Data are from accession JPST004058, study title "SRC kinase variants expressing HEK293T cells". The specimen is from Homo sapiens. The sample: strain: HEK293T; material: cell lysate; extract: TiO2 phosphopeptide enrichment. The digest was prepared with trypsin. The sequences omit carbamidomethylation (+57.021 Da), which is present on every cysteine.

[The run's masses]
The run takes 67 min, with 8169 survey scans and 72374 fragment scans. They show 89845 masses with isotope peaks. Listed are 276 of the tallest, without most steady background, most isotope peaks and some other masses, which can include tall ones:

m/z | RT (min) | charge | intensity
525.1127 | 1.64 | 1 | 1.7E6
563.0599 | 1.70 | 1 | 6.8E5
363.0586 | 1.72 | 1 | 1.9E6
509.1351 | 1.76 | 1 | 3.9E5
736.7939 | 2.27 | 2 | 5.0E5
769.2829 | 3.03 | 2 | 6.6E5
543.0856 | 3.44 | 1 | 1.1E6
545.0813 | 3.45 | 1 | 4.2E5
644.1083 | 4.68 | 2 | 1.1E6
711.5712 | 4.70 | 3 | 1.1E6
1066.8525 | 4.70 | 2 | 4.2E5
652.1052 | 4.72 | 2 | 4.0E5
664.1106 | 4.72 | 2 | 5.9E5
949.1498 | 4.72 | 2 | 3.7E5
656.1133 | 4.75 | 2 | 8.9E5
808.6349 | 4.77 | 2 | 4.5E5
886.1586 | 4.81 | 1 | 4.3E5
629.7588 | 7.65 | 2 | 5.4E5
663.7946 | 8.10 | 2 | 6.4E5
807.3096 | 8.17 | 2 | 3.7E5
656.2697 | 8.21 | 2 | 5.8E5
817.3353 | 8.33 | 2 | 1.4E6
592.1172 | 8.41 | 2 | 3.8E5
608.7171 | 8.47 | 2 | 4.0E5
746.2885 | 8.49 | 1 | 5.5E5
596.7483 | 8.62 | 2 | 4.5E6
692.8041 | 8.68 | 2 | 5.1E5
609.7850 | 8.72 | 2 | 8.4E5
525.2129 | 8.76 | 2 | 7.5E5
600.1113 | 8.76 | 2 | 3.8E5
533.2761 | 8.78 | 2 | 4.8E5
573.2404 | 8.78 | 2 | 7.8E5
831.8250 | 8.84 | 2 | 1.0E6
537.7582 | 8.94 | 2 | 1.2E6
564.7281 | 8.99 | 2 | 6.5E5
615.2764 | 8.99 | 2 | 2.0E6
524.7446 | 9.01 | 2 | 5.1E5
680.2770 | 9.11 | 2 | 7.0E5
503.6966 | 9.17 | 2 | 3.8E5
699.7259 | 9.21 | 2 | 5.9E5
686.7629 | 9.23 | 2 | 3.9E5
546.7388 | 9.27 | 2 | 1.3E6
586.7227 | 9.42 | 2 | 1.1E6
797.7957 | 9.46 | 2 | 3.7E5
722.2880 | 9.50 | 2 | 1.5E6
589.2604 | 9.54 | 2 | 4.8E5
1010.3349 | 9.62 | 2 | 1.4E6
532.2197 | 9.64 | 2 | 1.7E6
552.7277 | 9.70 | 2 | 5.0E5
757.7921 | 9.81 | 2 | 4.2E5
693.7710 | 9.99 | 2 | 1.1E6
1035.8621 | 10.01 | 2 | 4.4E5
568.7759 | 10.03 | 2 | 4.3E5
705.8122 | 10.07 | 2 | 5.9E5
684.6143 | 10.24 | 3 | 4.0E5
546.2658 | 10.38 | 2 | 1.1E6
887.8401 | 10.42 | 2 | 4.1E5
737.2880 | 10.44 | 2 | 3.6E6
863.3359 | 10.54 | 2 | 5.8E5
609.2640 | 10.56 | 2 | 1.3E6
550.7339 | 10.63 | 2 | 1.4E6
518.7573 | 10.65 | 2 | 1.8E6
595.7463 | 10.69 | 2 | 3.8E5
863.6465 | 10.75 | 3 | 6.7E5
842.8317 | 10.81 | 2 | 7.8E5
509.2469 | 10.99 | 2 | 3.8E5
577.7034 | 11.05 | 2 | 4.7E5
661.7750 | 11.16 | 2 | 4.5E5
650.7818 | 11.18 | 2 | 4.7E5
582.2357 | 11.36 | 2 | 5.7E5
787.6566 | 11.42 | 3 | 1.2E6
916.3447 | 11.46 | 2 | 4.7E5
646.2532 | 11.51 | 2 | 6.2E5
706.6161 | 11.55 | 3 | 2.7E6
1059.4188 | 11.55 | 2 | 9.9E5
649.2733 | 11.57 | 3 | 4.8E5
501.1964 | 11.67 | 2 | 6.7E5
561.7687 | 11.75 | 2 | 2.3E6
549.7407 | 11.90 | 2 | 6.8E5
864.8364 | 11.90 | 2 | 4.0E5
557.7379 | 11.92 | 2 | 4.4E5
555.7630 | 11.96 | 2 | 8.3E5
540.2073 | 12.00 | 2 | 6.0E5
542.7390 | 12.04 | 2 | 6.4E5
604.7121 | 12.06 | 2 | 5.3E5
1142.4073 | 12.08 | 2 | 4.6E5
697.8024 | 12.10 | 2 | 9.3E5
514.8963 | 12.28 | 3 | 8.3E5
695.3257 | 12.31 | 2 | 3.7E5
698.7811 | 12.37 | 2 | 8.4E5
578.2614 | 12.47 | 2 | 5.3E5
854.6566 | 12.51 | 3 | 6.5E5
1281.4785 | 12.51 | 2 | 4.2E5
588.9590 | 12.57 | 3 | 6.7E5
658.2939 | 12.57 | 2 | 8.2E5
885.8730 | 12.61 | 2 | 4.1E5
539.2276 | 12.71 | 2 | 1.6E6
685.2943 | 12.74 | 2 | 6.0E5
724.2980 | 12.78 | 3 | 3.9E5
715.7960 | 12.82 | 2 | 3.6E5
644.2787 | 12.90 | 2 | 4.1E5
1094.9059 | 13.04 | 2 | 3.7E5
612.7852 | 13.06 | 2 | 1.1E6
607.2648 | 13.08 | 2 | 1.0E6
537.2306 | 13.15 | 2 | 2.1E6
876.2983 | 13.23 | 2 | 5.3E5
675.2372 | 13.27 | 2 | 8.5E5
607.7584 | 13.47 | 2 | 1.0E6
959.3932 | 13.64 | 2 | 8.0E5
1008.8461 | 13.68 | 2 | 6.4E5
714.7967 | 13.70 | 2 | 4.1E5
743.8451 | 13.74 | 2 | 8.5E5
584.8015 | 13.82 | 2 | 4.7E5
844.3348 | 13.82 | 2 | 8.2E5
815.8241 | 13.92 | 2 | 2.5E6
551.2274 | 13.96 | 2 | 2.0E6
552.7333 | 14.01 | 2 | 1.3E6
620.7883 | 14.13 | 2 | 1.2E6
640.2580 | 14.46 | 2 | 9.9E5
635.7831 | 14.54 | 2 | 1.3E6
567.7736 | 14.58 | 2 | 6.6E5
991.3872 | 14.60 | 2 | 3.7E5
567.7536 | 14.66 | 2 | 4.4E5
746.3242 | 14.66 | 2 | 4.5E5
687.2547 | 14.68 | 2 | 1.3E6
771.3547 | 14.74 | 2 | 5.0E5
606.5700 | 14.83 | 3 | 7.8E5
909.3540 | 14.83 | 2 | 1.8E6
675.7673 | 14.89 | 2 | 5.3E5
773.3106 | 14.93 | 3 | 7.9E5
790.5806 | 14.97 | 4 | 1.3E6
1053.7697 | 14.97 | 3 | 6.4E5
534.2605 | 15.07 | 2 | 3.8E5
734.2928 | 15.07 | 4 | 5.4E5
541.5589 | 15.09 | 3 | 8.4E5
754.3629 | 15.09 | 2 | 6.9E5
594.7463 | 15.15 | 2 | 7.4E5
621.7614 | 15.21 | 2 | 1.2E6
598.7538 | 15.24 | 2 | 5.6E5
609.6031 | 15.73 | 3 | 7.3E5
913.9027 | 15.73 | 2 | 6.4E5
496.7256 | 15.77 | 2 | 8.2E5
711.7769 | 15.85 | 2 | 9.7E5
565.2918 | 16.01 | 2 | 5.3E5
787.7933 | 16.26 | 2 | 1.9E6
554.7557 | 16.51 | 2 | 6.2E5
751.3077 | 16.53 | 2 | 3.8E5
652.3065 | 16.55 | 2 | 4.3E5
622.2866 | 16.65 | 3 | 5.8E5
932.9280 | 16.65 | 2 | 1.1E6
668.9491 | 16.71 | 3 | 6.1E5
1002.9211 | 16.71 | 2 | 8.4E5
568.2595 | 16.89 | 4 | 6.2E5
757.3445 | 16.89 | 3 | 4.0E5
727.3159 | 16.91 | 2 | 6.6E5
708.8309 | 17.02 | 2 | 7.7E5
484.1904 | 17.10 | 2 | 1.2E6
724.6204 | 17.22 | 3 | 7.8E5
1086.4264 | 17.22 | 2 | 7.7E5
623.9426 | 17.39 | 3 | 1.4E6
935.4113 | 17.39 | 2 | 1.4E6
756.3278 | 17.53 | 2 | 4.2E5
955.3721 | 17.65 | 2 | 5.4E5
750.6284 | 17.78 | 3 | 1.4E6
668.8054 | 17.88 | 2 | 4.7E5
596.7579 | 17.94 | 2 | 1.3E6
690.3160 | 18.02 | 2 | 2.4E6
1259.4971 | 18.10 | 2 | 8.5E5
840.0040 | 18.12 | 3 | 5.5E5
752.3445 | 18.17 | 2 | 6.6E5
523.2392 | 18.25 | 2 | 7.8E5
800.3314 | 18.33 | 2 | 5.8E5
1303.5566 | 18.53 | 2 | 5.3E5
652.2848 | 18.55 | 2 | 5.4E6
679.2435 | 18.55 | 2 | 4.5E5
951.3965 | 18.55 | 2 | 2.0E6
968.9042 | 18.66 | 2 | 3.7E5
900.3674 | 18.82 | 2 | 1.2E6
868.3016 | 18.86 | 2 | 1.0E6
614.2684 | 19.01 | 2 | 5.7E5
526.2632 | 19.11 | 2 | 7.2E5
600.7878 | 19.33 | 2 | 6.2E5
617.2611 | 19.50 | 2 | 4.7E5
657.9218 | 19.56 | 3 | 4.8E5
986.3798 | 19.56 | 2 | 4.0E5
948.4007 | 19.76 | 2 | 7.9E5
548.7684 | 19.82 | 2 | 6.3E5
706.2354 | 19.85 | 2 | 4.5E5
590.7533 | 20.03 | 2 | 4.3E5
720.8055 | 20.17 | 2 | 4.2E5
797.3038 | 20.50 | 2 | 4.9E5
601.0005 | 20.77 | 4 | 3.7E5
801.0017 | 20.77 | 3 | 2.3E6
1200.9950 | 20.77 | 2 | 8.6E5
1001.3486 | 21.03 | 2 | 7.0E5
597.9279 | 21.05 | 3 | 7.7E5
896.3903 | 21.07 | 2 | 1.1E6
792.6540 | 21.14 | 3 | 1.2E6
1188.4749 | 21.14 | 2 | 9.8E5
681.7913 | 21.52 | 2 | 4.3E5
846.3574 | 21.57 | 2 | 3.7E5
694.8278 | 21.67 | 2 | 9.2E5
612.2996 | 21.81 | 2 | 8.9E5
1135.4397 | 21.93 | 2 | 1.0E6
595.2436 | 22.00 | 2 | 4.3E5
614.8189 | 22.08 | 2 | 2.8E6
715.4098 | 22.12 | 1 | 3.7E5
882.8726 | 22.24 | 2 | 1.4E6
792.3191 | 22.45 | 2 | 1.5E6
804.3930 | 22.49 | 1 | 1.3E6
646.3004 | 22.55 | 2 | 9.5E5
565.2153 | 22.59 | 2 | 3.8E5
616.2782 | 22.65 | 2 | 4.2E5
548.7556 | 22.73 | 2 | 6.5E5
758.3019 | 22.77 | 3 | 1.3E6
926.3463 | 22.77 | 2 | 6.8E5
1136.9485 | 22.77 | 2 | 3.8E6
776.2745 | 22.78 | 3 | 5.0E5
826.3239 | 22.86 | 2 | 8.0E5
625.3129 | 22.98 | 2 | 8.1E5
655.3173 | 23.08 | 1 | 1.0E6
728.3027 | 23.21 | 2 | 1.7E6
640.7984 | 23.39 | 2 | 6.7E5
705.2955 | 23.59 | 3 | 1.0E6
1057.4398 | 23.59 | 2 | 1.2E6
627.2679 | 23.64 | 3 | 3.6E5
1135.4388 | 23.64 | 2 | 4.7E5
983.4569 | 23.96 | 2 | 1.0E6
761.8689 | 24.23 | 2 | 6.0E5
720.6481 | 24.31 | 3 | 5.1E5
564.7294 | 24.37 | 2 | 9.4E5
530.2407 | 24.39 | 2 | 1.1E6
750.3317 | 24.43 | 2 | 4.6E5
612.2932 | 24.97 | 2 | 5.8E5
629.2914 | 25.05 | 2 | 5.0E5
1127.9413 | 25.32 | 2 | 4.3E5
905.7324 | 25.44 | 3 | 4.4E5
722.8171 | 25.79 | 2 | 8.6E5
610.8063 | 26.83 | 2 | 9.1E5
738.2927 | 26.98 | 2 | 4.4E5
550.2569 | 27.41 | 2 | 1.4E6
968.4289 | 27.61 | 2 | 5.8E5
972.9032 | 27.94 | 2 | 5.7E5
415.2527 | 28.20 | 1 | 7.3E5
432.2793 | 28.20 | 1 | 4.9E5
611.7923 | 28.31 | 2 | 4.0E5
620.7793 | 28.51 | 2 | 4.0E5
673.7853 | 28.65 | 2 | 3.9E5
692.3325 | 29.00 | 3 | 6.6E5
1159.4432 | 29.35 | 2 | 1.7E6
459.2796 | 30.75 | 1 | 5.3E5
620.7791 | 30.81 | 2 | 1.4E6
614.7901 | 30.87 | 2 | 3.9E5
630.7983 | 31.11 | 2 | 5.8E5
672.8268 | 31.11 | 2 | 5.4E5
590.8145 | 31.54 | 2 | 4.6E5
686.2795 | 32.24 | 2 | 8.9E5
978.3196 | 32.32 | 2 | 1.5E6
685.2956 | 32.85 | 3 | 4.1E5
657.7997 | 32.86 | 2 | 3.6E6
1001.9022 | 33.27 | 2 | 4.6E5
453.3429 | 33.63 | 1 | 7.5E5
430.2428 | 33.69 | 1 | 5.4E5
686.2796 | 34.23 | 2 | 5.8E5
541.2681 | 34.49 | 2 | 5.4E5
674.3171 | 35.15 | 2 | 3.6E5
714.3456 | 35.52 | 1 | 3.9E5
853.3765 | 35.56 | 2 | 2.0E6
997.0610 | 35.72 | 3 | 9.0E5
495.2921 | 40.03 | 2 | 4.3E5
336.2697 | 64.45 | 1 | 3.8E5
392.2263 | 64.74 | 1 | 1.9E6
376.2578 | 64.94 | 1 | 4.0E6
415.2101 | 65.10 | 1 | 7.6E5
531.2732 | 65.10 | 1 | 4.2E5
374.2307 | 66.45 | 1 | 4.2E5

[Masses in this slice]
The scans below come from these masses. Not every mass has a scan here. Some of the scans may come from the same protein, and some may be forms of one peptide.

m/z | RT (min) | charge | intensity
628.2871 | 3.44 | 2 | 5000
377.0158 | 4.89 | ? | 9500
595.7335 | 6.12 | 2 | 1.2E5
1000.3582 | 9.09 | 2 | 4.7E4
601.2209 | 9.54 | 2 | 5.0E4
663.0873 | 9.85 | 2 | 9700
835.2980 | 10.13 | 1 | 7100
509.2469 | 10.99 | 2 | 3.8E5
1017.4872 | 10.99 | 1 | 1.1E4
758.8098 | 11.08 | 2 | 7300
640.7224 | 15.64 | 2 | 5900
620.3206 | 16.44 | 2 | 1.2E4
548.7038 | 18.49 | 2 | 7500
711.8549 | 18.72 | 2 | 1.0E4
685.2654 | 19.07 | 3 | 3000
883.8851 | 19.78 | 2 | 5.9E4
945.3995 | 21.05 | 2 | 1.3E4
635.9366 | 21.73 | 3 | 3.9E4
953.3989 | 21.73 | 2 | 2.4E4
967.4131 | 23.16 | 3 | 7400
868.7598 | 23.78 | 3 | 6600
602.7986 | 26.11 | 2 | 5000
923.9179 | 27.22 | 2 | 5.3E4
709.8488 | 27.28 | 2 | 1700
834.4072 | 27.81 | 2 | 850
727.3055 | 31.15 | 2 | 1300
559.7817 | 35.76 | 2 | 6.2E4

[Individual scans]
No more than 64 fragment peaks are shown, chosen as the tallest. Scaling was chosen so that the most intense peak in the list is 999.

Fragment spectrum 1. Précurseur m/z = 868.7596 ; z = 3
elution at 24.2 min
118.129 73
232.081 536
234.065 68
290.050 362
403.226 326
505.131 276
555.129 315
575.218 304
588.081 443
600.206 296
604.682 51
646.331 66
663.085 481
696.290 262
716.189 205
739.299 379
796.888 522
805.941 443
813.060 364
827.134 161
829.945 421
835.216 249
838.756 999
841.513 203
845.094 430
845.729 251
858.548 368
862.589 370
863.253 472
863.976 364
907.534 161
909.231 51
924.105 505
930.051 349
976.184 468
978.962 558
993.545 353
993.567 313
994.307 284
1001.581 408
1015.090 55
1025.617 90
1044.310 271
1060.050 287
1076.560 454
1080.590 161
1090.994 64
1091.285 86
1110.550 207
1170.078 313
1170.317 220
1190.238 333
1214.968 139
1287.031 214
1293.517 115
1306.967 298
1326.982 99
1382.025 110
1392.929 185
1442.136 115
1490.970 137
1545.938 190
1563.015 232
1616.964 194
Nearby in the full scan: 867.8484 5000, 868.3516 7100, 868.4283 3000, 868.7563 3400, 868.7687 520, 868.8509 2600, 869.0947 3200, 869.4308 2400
Best candidate: no peptide assigned

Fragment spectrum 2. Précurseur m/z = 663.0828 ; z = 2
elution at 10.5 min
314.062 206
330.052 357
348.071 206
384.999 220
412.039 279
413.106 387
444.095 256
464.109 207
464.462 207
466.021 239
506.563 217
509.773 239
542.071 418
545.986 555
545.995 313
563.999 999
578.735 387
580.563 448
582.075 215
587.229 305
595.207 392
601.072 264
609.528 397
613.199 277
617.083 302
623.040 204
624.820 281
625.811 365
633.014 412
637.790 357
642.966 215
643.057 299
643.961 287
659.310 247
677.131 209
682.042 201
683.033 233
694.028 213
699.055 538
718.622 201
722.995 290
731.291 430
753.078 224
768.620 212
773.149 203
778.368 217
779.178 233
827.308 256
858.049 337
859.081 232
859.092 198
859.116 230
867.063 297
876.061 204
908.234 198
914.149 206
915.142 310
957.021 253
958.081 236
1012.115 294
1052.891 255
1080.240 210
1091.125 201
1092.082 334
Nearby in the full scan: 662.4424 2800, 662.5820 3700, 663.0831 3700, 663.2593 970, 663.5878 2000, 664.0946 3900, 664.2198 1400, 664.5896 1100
Best candidate: no reliable match

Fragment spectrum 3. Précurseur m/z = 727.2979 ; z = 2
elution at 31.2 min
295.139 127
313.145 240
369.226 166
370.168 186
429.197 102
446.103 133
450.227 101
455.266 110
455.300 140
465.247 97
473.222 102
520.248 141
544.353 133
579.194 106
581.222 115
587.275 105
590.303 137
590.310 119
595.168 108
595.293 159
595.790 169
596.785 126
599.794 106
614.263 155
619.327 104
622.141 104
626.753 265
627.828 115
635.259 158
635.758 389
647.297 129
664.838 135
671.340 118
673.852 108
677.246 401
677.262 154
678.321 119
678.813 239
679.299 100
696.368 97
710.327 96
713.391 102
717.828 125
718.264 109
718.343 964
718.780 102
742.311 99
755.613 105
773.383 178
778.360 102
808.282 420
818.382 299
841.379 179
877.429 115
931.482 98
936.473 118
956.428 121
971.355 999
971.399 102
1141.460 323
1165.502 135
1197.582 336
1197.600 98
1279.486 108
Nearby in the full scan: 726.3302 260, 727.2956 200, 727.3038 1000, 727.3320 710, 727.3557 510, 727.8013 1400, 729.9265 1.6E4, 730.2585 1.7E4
Best candidate: PSQGIYMVY[Phospho]CR
Reliability: 99%
Source protein: PHD finger protein 6 (PHF6, Q8IWS0)
Matched peaks: [(295.139, "b3-H2O"), (313.145, "b3"), (370.168, "b4"), (465.247, "b5-H2O"), (626.753, "y9-NH3++"), (635.259, "y9++"), (677.246, "y4"), (678.321, "precursor-H3PO4++"), (718.780, "precursor-NH3++"), (808.282, "y5"), (971.355, "y6"), (1141.460, "y8"), (1279.486, "b10")]

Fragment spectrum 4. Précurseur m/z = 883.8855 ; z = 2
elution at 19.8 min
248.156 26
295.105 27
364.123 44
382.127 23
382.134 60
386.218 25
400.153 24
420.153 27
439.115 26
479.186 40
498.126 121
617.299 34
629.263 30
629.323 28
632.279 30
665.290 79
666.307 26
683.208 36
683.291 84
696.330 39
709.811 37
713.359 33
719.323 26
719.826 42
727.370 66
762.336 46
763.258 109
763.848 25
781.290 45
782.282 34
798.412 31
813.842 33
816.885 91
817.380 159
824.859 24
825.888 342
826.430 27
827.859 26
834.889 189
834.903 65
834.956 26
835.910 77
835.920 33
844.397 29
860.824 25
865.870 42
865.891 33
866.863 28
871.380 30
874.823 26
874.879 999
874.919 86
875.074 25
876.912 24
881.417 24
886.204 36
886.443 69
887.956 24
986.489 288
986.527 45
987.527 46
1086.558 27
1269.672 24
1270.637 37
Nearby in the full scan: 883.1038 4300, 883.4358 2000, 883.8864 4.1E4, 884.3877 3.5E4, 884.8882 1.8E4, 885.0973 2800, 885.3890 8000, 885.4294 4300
Best candidate: ENSS[Phospho]PSVTSANLDHTK
Reliability: 40%
Alternatives: ENS[Phospho]SPSVTSANLDHTK (confidence 15%); none of these (confidence 45%)
Source protein: Cyclin-K (CCNK, O75909), if the peptide is right
Matched peaks (best match): [(248.156, "y2"), (400.153, "b4-H3PO4"), (498.126, "b4"), (683.291, "b7-H3PO4"), (709.811, "y13-H2O++"), (713.359, "y14-H3PO4++"), (727.370, "y6"), (762.336, "y14++"), (763.258, "b7-H2O"), (781.290, "b7"), (798.412, "y7"), (834.889, "precursor-H3PO4++"), (871.380, "b9-H3PO4"), (874.879, "precursor-H2O++"), (986.489, "y9")]

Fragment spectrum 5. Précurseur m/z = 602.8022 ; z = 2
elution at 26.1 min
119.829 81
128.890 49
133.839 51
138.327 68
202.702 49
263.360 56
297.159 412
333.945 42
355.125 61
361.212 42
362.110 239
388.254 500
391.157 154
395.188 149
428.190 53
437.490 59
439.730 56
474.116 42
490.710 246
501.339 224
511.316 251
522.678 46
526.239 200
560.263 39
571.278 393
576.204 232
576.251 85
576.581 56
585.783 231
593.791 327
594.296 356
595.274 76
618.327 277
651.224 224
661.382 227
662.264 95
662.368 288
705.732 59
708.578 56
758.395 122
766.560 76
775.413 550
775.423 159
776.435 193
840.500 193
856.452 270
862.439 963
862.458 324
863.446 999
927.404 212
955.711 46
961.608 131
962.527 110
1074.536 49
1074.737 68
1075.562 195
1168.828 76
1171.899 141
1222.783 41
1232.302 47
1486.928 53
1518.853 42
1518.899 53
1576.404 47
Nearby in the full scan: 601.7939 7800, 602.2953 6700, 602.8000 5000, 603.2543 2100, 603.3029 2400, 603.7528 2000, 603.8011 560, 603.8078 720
Best candidate: ENVSNCIQLK
Reliability: 99%
Source protein: Malignant T-cell-amplified sequence 1 (MCTS1, Q9ULC4)
Matched peaks: [(362.110, "internal-SNC"), (388.254, "y3"), (501.339, "y4"), (593.791, "precursor-H2O++"), (594.296, "precursor-NH3++"), (661.382, "y5"), (758.395, "y6-NH3"), (775.413, "y6"), (862.439, "y7"), (863.446, "y7 iso1"), (927.404, "b8-H2O"), (1075.562, "y9")]

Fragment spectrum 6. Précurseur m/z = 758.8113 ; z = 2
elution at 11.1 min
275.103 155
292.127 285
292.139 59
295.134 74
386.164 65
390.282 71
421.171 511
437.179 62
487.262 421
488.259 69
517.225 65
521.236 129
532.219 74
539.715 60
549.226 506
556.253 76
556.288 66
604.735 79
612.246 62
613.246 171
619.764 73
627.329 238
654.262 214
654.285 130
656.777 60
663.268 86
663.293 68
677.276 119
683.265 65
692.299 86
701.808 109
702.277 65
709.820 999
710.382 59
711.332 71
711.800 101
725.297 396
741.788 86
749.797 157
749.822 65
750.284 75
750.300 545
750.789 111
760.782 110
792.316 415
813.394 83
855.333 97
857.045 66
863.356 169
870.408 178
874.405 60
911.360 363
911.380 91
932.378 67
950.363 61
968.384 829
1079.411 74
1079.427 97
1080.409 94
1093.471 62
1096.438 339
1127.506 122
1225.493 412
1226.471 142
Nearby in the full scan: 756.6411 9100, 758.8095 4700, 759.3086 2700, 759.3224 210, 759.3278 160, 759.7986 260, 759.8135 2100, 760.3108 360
Best candidate: YQEQGGEAS[Phospho]PQSR
Reliability: 99%
Source protein: a variant or close relative of Drebrin-like protein (DBNL, Q9UJU6)
Matched peaks: [(275.103, "b2-NH3"), (292.127, "b2"), (386.164, "internal-QEQ"), (421.171, "b3"), (487.262, "y4"), (521.236, "a4"), (539.715, "y10-H2O++"), (549.226, "b4"), (556.288, "y5-H3PO4"), (604.735, "y11-NH3++"), (613.246, "y11++"), (627.329, "y6-H3PO4"), (654.262, "y5"), (663.268, "b6"), (677.276, "y12++"), (709.820, "precursor-H3PO4++"), (725.297, "y6"), (749.797, "precursor-H2O++"), (750.300, "precursor-NH3++"), (792.316, "b7"), (813.394, "y8-H3PO4"), (863.356, "b8"), (870.408, "y9-H3PO4"), (911.360, "y8"), (932.378, "b9-H3PO4"), (950.363, "y9-H2O"), (968.384, "y9"), (1079.411, "y10-NH3"), (1080.409, "y10-NH3 iso1"), (1096.438, "y10"), (1127.506, "y11-H3PO4"), (1225.493, "y11")]

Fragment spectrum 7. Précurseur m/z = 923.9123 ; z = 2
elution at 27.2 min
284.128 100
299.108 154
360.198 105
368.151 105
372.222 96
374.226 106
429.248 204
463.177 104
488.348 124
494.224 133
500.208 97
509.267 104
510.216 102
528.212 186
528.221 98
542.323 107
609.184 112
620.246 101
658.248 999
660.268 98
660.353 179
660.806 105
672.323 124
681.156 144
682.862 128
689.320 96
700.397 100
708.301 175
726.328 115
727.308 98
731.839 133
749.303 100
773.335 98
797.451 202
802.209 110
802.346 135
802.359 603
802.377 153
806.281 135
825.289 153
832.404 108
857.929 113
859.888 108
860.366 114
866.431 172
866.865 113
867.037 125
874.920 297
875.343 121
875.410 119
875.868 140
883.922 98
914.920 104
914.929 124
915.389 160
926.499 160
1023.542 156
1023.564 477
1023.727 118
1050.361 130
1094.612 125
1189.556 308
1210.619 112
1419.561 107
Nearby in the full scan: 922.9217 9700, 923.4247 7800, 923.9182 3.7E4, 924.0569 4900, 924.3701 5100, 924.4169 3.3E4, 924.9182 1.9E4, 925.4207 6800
Best candidate: AGDPGEMPQS[Phospho]PTGLGQPK
Reliability: 90%
Source protein: Bromodomain adjacent to zinc finger domain protein 2A (BAZ2A, Q9UIF9)
Matched peaks: [(372.222, "y3"), (429.248, "y4"), (542.323, "y5"), (658.248, "b7"), (660.806, "y12++"), (700.397, "y7"), (797.451, "y8"), (802.359, "y15++"), (859.888, "y16++"), (874.920, "precursor-H3PO4++"), (915.389, "precursor-NH3++"), (1050.361, "b10"), (1189.556, "y11")]

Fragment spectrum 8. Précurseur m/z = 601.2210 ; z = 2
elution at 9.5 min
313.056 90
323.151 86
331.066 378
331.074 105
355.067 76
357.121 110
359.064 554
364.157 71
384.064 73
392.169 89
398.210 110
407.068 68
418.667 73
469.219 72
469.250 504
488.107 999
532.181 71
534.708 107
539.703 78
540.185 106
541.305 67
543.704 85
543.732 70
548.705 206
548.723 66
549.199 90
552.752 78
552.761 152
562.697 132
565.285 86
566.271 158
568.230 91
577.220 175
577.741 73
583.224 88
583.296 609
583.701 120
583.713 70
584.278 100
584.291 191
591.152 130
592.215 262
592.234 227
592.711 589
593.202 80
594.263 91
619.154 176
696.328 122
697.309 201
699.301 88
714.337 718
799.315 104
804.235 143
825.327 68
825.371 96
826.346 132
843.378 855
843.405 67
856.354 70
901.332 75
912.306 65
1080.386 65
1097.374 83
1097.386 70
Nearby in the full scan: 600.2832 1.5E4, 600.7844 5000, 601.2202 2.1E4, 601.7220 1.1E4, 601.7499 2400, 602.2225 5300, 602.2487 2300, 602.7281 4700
Best candidate: DY[Phospho]EMNANHK
Reliability: 99%
Source protein: SAFB-like transcription modulator (SLTM, Q9NWH9)
Matched peaks: [(331.066, "a2"), (359.064, "b2"), (398.210, "y3"), (469.250, "y4"), (488.107, "b3"), (534.708, "y8-H2O++"), (543.704, "y8++"), (566.271, "y5-NH3"), (583.296, "y5"), (591.152, "a4"), (592.215, "precursor-H2O++"), (592.711, "precursor-NH3++"), (619.154, "b4"), (697.309, "y6-NH3"), (714.337, "y6"), (804.235, "b6"), (825.371, "y7-H2O"), (826.346, "y7-NH3"), (843.378, "y7")]

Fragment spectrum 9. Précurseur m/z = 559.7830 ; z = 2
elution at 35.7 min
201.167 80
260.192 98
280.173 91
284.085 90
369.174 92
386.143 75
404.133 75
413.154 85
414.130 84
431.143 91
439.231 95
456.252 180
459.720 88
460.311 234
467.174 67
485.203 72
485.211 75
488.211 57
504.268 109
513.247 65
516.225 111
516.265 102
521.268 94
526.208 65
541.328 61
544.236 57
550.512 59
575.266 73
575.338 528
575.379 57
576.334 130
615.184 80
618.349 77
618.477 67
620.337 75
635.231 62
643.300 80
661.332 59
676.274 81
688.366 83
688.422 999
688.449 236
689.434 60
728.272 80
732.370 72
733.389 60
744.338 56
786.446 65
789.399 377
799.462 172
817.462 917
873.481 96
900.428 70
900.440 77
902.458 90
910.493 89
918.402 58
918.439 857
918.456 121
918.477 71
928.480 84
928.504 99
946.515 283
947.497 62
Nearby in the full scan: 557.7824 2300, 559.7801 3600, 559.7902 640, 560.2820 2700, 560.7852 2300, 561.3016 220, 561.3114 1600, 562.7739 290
Best candidate: SLEGDLEDLK
Reliability: 98%
Source protein: Lamin-B1 (LMNB1, P20700)
Matched peaks: [(260.192, "y2"), (369.174, "b4-H2O"), (459.720, "y8++"), (504.268, "y4"), (516.265, "y9++"), (732.370, "y6"), (744.338, "b7"), (789.399, "y7"), (900.428, "y8-H2O"), (918.439, "y8")]
Apparently also in the isolation window: GDEELDSLIK (2+, m/z 559.78): y4 460.311, y5 575.338, y6 688.422, y7 817.462

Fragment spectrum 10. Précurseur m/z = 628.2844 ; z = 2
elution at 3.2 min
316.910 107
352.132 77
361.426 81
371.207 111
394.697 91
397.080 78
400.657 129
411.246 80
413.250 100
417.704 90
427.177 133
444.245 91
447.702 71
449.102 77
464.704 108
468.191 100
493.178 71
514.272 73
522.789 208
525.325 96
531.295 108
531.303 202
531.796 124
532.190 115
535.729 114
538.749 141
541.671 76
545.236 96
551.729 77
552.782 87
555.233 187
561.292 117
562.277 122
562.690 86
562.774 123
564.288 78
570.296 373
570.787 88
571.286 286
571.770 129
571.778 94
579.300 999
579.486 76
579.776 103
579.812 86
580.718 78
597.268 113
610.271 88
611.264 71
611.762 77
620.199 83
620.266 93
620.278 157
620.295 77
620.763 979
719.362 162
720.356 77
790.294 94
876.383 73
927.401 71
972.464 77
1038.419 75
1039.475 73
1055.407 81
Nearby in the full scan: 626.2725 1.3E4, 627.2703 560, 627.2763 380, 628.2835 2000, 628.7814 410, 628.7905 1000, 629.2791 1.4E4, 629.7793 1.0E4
Best candidate: KGPSS[Phospho]TGASGQAK
Reliability: 70%
Alternatives: KGPS[Phospho]STGASGQAK (confidence 25%)
Source protein: SAFB-like transcription modulator (SLTM, Q9NWH9)
Matched peaks (best match): [(394.697, "y9-H3PO4++"), (427.177, "b9++"), (535.729, "y11++"), (555.233, "b12++"), (561.292, "y6"), (579.300, "precursor-H3PO4++"), (719.362, "y8"), (972.464, "y11-H3PO4"), (1038.419, "b11")]

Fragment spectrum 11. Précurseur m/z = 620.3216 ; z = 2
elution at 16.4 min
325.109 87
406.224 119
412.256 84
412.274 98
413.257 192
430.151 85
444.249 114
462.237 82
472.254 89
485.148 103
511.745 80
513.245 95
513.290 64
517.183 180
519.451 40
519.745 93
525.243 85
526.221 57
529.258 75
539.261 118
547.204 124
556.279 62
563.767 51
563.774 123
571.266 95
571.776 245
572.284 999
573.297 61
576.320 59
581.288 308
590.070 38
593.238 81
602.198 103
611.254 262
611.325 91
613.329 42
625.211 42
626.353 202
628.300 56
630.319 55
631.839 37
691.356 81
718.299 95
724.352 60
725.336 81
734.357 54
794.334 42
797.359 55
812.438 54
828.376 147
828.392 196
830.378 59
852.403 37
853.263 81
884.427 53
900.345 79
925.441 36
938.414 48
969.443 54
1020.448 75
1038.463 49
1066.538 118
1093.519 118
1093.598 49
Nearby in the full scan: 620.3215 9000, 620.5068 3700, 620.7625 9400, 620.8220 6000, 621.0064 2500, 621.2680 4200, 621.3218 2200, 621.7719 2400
Best candidate: RNEIDAEPPAK
Reliability: 65%
Alternatives: none of these (confidence 35%)
Source protein: Ribosome biogenesis protein BRX1 homolog (BRIX1, Q8TDN6), if the peptide is right
Matched peaks: [(412.256, "y4"), (511.745, "b9++"), (611.325, "precursor-H2O++"), (628.300, "b5"), (828.392, "b7"), (925.441, "b8"), (1093.519, "b10")]

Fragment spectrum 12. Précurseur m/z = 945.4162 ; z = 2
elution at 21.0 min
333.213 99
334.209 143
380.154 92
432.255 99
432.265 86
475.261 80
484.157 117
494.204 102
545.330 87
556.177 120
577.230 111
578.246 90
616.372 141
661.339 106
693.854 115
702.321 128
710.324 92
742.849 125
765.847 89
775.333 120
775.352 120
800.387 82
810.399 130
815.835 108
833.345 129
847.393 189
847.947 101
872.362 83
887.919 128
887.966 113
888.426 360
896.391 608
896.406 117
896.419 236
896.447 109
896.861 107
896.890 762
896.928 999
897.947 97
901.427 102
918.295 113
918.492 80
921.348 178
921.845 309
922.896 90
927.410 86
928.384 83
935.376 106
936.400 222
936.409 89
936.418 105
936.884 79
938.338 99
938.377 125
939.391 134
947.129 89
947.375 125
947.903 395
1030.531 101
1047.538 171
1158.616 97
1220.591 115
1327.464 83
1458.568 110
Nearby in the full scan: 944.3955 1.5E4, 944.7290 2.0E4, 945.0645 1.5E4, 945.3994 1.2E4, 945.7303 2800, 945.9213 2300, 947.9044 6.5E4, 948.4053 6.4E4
Best candidate: SSQTS[Phospho]GTNEQSSAIVSAR
Reliability: 25%
Alternatives: S[Phospho]SQTSGTNEQSSAIVSAR (confidence 25%); SSQT[Phospho]SGTNEQSSAIVSAR (confidence 15%); SSQTSGT[Phospho]NEQSSAIVSAR (confidence 15%); none of these (confidence 20%)
Source protein: General vesicular transport factor p115 (USO1, O60763), if the peptide is right
Matched peaks (best match): [(432.255, "y4"), (545.330, "y5"), (616.372, "y6"), (896.419, "precursor-H3PO4++"), (918.492, "y9"), (936.409, "precursor-H2O++"), (936.884, "precursor-NH3++"), (1047.538, "y10"), (1327.464, "b13-H2O"), (1458.568, "b14")]

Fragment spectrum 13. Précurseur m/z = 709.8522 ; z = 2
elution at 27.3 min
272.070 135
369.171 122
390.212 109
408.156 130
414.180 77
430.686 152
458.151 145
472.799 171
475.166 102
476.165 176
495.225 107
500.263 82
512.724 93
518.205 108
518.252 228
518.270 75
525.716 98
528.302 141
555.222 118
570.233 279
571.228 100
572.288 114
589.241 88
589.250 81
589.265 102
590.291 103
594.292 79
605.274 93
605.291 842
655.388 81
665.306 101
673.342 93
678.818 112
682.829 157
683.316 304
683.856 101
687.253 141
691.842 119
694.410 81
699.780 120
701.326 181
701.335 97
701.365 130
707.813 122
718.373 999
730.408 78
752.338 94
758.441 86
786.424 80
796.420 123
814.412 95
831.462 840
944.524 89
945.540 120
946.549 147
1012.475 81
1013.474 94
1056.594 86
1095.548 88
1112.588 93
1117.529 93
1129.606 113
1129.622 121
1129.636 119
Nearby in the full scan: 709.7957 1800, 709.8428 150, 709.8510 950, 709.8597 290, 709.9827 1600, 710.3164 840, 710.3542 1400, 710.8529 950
Best candidate: ECGQLLISENQK
Reliability: 99%
Source protein: PHD finger protein 6 (PHF6, Q8IWS0)
Matched peaks: [(272.070, "b2-H2O"), (475.166, "b4"), (518.252, "y4"), (570.233, "b5-H2O"), (571.228, "b5-NH3"), (605.291, "y5"), (683.316, "b6-H2O"), (701.326, "b6"), (701.335, "precursor-NH3++"), (718.373, "y6"), (814.412, "b7"), (831.462, "y7"), (944.524, "y8"), (1012.475, "b9-H2O"), (1013.474, "b9-NH3"), (1112.588, "y10-NH3"), (1129.622, "y10")]

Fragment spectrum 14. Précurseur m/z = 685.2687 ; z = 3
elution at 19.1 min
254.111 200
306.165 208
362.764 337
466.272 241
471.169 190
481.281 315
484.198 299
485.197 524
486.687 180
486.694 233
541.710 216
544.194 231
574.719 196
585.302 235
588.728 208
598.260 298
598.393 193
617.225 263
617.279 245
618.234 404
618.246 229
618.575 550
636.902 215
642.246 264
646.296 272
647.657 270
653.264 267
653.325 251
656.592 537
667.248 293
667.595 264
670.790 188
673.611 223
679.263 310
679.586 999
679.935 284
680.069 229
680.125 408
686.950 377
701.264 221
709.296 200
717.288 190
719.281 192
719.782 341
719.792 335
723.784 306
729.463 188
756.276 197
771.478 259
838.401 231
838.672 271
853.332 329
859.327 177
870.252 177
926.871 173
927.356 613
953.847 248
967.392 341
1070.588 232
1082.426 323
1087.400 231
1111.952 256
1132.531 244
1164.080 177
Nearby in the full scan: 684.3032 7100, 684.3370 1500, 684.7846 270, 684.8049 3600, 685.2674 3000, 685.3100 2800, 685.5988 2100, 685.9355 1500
Best candidate: SNHYDPEEDEEY[Phospho]YRK
Reliability: 60%
Alternatives: SNHYDPEEDEEYY[Phospho]RK (confidence 30%)
Source protein: Tight junction protein 1 (TJP1, Q07157)
Matched peaks (best match): [(466.272, "y3"), (471.169, "internal-DPEE"), (484.198, "y6++"), (486.687, "b8++"), (541.710, "y7++"), (544.194, "b9++"), (617.225, "b5"), (618.234, "y13+++"), (679.263, "precursor-H2O+++"), (679.586, "precursor-NH3+++"), (709.296, "y4"), (719.281, "y10++"), (926.871, "y13++"), (967.392, "y6"), (1082.426, "y7"), (1087.400, "b9")]

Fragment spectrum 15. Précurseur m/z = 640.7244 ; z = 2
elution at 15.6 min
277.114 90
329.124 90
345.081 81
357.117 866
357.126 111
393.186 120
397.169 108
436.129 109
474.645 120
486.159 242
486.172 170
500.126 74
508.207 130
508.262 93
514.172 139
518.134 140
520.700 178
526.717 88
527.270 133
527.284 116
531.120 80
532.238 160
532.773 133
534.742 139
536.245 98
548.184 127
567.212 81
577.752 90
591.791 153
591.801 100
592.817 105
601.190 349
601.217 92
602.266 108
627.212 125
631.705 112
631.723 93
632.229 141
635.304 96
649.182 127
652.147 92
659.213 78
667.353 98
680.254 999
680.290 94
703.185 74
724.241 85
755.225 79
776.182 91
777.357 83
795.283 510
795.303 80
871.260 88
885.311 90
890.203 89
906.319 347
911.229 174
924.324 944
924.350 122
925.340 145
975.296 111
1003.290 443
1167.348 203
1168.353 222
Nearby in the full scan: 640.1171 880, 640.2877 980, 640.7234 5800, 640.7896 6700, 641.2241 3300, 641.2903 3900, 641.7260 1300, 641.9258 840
Best candidate: IY[Phospho]EDGDDDMK
Reliability: 99%
Source protein: Calcyclin-binding protein (CACYBP, Q9HB71)
Matched peaks: [(329.124, "a2"), (357.117, "b2"), (393.186, "y3"), (486.159, "b3"), (508.207, "y4"), (601.190, "b4"), (631.723, "precursor-H2O++"), (632.229, "precursor-H2O++ iso1"), (680.254, "y6"), (755.225, "b6-H2O"), (795.283, "y7"), (906.319, "y8-H2O"), (924.324, "y8"), (975.296, "a8"), (1003.290, "b8"), (1167.348, "y9"), (1168.353, "y9 iso1")]

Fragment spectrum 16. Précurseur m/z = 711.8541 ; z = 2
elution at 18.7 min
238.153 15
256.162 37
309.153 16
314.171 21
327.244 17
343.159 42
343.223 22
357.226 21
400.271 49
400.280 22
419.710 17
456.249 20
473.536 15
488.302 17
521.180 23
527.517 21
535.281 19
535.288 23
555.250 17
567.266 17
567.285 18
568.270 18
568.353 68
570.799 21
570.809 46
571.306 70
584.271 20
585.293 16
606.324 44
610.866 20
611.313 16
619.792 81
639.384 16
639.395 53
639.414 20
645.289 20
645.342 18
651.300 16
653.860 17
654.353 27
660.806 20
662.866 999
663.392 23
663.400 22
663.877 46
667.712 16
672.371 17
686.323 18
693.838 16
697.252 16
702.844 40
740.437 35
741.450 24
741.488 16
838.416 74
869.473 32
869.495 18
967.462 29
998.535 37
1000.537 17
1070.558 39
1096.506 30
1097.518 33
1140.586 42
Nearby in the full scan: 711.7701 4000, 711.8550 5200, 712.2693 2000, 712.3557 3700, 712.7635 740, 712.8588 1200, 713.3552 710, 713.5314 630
Best candidate: LAAAEETAVS[Phospho]PRK
Reliability: 99%
Source protein: Protein PAXX (PAXX, Q9BUH6)
Matched peaks: [(238.153, "b3-H2O"), (256.162, "b3"), (343.159, "internal-AAAE"), (400.271, "y3"), (419.710, "y7++"), (456.249, "b5"), (535.288, "y10-H3PO4++"), (567.266, "y4"), (567.285, "b6-H2O"), (568.353, "y5-H3PO4"), (570.809, "y11-H3PO4++"), (584.271, "y10++"), (585.293, "b6"), (606.324, "y12-H3PO4++"), (619.792, "y11++"), (639.395, "y6-H3PO4"), (662.866, "precursor-H3PO4++"), (686.323, "b7"), (702.844, "precursor-H2O++"), (740.437, "y7-H3PO4"), (838.416, "y7"), (869.473, "y8-H3PO4"), (967.462, "y8"), (998.535, "y9-H3PO4"), (1096.506, "y9"), (1097.518, "y9 iso1"), (1140.586, "y11-H3PO4")]

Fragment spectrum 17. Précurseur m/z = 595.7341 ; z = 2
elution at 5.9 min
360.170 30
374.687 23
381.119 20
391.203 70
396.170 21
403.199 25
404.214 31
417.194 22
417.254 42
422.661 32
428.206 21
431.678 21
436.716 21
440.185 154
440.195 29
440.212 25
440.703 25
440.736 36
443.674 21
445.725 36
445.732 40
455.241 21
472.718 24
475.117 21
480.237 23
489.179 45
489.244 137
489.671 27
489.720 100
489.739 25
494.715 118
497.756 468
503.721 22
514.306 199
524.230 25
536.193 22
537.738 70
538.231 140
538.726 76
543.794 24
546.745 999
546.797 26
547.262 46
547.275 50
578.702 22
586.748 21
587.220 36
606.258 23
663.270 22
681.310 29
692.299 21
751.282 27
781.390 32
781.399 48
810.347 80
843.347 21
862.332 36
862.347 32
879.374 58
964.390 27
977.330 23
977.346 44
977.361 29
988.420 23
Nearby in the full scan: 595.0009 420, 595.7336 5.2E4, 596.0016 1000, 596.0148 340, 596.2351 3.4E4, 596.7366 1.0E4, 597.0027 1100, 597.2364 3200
Best candidate: NVS[Phospho]ES[Phospho]PNRK
Reliability: 99%
Source protein: Peptidyl-prolyl cis-trans isomerase G (PPIG, Q13427)
Matched peaks: [(381.119, "b3"), (417.254, "y3"), (440.185, "y7-H3PO4++"), (489.179, "y7++"), (489.720, "y8-H3PO4++"), (514.306, "y4"), (546.745, "precursor-H3PO4++"), (587.220, "precursor-NH3++"), (681.310, "y5"), (810.347, "y6"), (879.374, "y7-H3PO4"), (977.346, "y7")]

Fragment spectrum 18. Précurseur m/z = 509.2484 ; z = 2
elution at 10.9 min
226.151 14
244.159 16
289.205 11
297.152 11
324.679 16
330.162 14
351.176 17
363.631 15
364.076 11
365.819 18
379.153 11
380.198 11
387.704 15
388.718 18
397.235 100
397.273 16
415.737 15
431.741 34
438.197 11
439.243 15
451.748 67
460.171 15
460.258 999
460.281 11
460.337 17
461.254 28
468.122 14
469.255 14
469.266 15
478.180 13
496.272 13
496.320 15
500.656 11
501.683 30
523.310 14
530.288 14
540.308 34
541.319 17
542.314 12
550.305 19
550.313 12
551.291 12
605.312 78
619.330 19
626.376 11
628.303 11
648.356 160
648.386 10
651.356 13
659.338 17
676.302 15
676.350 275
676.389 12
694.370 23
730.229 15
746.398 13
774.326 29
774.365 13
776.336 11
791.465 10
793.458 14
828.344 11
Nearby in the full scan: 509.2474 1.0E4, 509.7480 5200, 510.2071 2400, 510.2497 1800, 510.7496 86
Best candidate: GS[Phospho]PRPQAPK
Reliability: 99%
Source protein: Nucleolar and coiled-body phosphoprotein 1 (NOLC1, Q14978)
Matched peaks: [(297.152, "internal-PQA"), (379.153, "b7-NH3++"), (380.198, "b4-H3PO4"), (388.718, "y7-NH3++"), (397.235, "y7++"), (431.741, "y8-H3PO4++"), (460.171, "b4-H2O"), (460.258, "precursor-H3PO4++"), (478.180, "b4"), (540.308, "y5"), (550.305, "internal-PRPQA"), (605.312, "b6-H3PO4"), (676.350, "b7-H3PO4"), (774.326, "b7"), (793.458, "y7")]

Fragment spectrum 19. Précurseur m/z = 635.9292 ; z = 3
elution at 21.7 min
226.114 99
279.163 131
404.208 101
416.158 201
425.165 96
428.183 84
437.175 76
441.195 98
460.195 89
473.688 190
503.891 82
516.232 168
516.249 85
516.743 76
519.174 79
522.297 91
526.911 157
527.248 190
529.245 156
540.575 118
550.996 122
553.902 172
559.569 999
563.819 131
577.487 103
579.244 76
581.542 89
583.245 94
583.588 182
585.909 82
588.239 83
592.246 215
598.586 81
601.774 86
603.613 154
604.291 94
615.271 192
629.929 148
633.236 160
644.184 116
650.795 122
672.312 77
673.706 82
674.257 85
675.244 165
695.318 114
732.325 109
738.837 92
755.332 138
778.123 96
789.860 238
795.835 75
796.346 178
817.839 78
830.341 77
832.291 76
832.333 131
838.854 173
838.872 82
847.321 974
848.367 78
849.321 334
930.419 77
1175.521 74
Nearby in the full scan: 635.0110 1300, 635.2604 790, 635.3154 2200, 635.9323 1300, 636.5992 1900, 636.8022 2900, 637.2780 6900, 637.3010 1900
Best candidate: GGSDDSSKDPIDVNY[Phospho]EK
Reliability: 90%
Source protein: Poly [ADP-ribose] polymerase 1 (PARP1, P09874)
Matched peaks: [(416.158, "b9-H2O++"), (425.165, "b9++"), (441.195, "internal-DPID"), (473.688, "b10++"), (519.174, "b6"), (579.244, "b12-NH3++"), (629.929, "precursor-H2O+++"), (633.236, "y4"), (650.795, "y10++"), (832.291, "b9-NH3"), (847.321, "y6"), (849.321, "b9")]

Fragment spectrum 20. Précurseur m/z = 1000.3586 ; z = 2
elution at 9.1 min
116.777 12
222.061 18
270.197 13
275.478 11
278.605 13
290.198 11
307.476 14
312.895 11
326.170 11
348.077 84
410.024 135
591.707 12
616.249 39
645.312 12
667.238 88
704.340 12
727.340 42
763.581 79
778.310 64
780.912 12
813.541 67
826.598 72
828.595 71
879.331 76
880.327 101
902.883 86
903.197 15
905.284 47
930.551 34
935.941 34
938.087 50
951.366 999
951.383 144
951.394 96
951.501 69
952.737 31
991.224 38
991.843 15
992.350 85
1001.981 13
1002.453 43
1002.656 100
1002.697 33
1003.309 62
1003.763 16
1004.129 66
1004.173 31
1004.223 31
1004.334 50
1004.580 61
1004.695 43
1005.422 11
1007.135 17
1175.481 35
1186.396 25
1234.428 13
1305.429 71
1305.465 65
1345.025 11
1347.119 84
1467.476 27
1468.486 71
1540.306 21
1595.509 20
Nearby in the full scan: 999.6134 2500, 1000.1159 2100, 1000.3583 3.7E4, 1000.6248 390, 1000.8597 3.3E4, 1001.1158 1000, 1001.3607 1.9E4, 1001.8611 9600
Best candidate: unidentified

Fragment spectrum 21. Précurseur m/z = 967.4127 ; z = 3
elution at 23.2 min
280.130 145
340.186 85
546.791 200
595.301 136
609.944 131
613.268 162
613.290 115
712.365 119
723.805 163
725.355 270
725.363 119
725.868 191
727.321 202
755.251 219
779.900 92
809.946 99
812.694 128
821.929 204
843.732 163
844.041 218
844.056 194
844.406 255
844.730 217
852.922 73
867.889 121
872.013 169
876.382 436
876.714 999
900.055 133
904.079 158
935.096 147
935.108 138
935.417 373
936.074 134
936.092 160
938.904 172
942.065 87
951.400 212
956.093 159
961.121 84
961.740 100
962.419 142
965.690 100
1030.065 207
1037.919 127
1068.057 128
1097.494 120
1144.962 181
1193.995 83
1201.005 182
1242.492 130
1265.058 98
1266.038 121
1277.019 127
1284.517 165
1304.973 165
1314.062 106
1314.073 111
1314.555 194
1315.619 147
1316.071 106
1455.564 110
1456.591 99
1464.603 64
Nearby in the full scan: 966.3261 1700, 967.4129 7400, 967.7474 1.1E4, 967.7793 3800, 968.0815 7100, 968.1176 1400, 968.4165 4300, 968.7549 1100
Best candidate: DSAPELNVS[Phospho]SSETEEDKEEAKPDGEK
Reliability: 20%
Alternatives: DSAPELNVSSS[Phospho]ETEEDKEEAKPDGEK (confidence 15%); DSAPELNVSS[Phospho]SETEEDKEEAKPDGEK (confidence 15%); DSAPELNVSSSET[Phospho]EEDKEEAKPDGEK (confidence 10%); none of these (confidence 40%)
Source protein: Ubiquitin carboxyl-terminal hydrolase 48 (USP48, Q86UV5), if the peptide is right
Matched peaks (best match): [(613.290, "b6"), (727.321, "b7"), (876.382, "y23+++"), (876.714, "y23+++ iso1"), (900.055, "y24+++"), (961.740, "precursor-NH3+++"), (1037.919, "y18++"), (1201.005, "y21++"), (1265.058, "y23-H3PO4++"), (1284.517, "b23++"), (1314.062, "y23++"), (1314.555, "y23++ iso1")]

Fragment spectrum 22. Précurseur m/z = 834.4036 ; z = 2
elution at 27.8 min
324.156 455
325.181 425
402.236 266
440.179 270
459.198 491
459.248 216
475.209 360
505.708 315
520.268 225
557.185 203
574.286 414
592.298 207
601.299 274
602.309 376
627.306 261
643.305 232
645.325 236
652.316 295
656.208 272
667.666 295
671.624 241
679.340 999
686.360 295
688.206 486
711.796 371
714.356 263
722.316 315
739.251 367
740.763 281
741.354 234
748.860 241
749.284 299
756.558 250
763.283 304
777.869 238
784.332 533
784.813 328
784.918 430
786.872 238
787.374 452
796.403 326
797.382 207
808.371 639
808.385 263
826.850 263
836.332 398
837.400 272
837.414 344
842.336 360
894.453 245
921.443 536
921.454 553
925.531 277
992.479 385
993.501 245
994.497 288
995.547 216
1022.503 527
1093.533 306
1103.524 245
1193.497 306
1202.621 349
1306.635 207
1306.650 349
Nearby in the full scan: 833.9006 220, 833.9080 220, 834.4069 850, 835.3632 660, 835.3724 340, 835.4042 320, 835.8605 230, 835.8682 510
Best candidate: unknown

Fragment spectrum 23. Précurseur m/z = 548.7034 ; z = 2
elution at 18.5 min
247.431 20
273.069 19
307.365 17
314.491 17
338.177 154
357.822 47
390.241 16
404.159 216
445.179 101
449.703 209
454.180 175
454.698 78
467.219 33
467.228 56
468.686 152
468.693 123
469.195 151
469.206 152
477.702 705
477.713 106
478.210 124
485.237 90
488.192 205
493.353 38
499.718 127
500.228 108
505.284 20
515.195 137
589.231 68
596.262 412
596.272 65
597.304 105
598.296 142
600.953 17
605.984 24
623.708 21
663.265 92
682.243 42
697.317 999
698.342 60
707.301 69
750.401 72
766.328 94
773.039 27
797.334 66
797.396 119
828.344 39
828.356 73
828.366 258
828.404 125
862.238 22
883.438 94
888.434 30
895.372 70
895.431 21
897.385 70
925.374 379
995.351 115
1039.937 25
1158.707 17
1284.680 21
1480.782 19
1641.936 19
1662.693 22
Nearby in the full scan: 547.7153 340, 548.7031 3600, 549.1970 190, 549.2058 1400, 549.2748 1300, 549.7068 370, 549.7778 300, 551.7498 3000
Best candidate: TS[Phospho]MTEEYR
Reliability: 90%
Alternatives: T[Phospho]SMTEEYR (confidence 5%)
Source protein: Far upstream element-binding protein 2 (KHSRP, Q92945)
Matched peaks (best match): [(338.177, "y2"), (467.228, "y3"), (499.718, "precursor-H3PO4++"), (596.272, "y4"), (697.317, "y5"), (828.356, "y6"), (897.385, "y7-H3PO4"), (995.351, "y7")]

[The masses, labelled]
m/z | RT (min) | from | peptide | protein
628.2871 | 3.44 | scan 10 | KGPSS[Phospho]TGASGQAK (site uncertain) | SLTM
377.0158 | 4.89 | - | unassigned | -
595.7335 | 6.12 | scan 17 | NVS[Phospho]ES[Phospho]PNRK | PPIG
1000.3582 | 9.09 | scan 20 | unassigned | -
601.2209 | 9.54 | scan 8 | DY[Phospho]EMNANHK | SLTM
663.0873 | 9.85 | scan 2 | unassigned | -
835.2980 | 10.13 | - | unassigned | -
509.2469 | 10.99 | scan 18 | GS[Phospho]PRPQAPK | NOLC1
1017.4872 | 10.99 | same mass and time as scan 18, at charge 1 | GS[Phospho]PRPQAPK | NOLC1
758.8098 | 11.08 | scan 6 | YQEQGGEAS[Phospho]PQSR | a variant or close relative of DBNL
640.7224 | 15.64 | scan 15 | IY[Phospho]EDGDDDMK | CACYBP
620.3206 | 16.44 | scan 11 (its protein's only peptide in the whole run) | RNEIDAEPPAK (uncertain) | BRIX1, if the peptide is right (rests on one peptide)
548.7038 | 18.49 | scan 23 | TS[Phospho]MTEEYR (site uncertain) | KHSRP
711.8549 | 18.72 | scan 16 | LAAAEETAVS[Phospho]PRK | PAXX
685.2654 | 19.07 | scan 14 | SNHYDPEEDEEY[Phospho]YRK (site uncertain) | TJP1
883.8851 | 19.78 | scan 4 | ENSS[Phospho]PSVTSANLDHTK (only a guess) | CCNK, if the peptide is right
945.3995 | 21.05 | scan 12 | SSQTS[Phospho]GTNEQSSAIVSAR (only a guess) | USO1, if the peptide is right
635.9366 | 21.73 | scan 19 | GGSDDSSKDPIDVNY[Phospho]EK | PARP1
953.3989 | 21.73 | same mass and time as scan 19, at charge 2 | GGSDDSSKDPIDVNY[Phospho]EK | PARP1
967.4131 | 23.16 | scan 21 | DSAPELNVS[Phospho]SSETEEDKEEAKPDGEK (only a guess) | USP48, if the peptide is right
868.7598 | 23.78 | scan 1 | unassigned | -
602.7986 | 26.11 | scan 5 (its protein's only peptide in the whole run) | ENVSNCIQLK | MCTS1 (rests on one peptide)
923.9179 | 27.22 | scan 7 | AGDPGEMPQS[Phospho]PTGLGQPK | BAZ2A
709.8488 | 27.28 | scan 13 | ECGQLLISENQK | PHF6
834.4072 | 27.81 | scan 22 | unassigned | -
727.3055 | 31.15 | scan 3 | PSQGIYMVY[Phospho]CR | PHF6
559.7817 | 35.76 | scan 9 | SLEGDLEDLK | LMNB1

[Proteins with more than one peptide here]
- Scans 3 and 13: 2 peptides of PHD finger protein 6 (PHF6, Q8IWS0). These scans cover residues 27-38 and 119-129 of its 365 residues.
- Scans 8 and 10: 2 peptides of SAFB-like transcription modulator (SLTM, Q9NWH9). These scans cover residues 296-304 and 340-352 of its 1034 residues.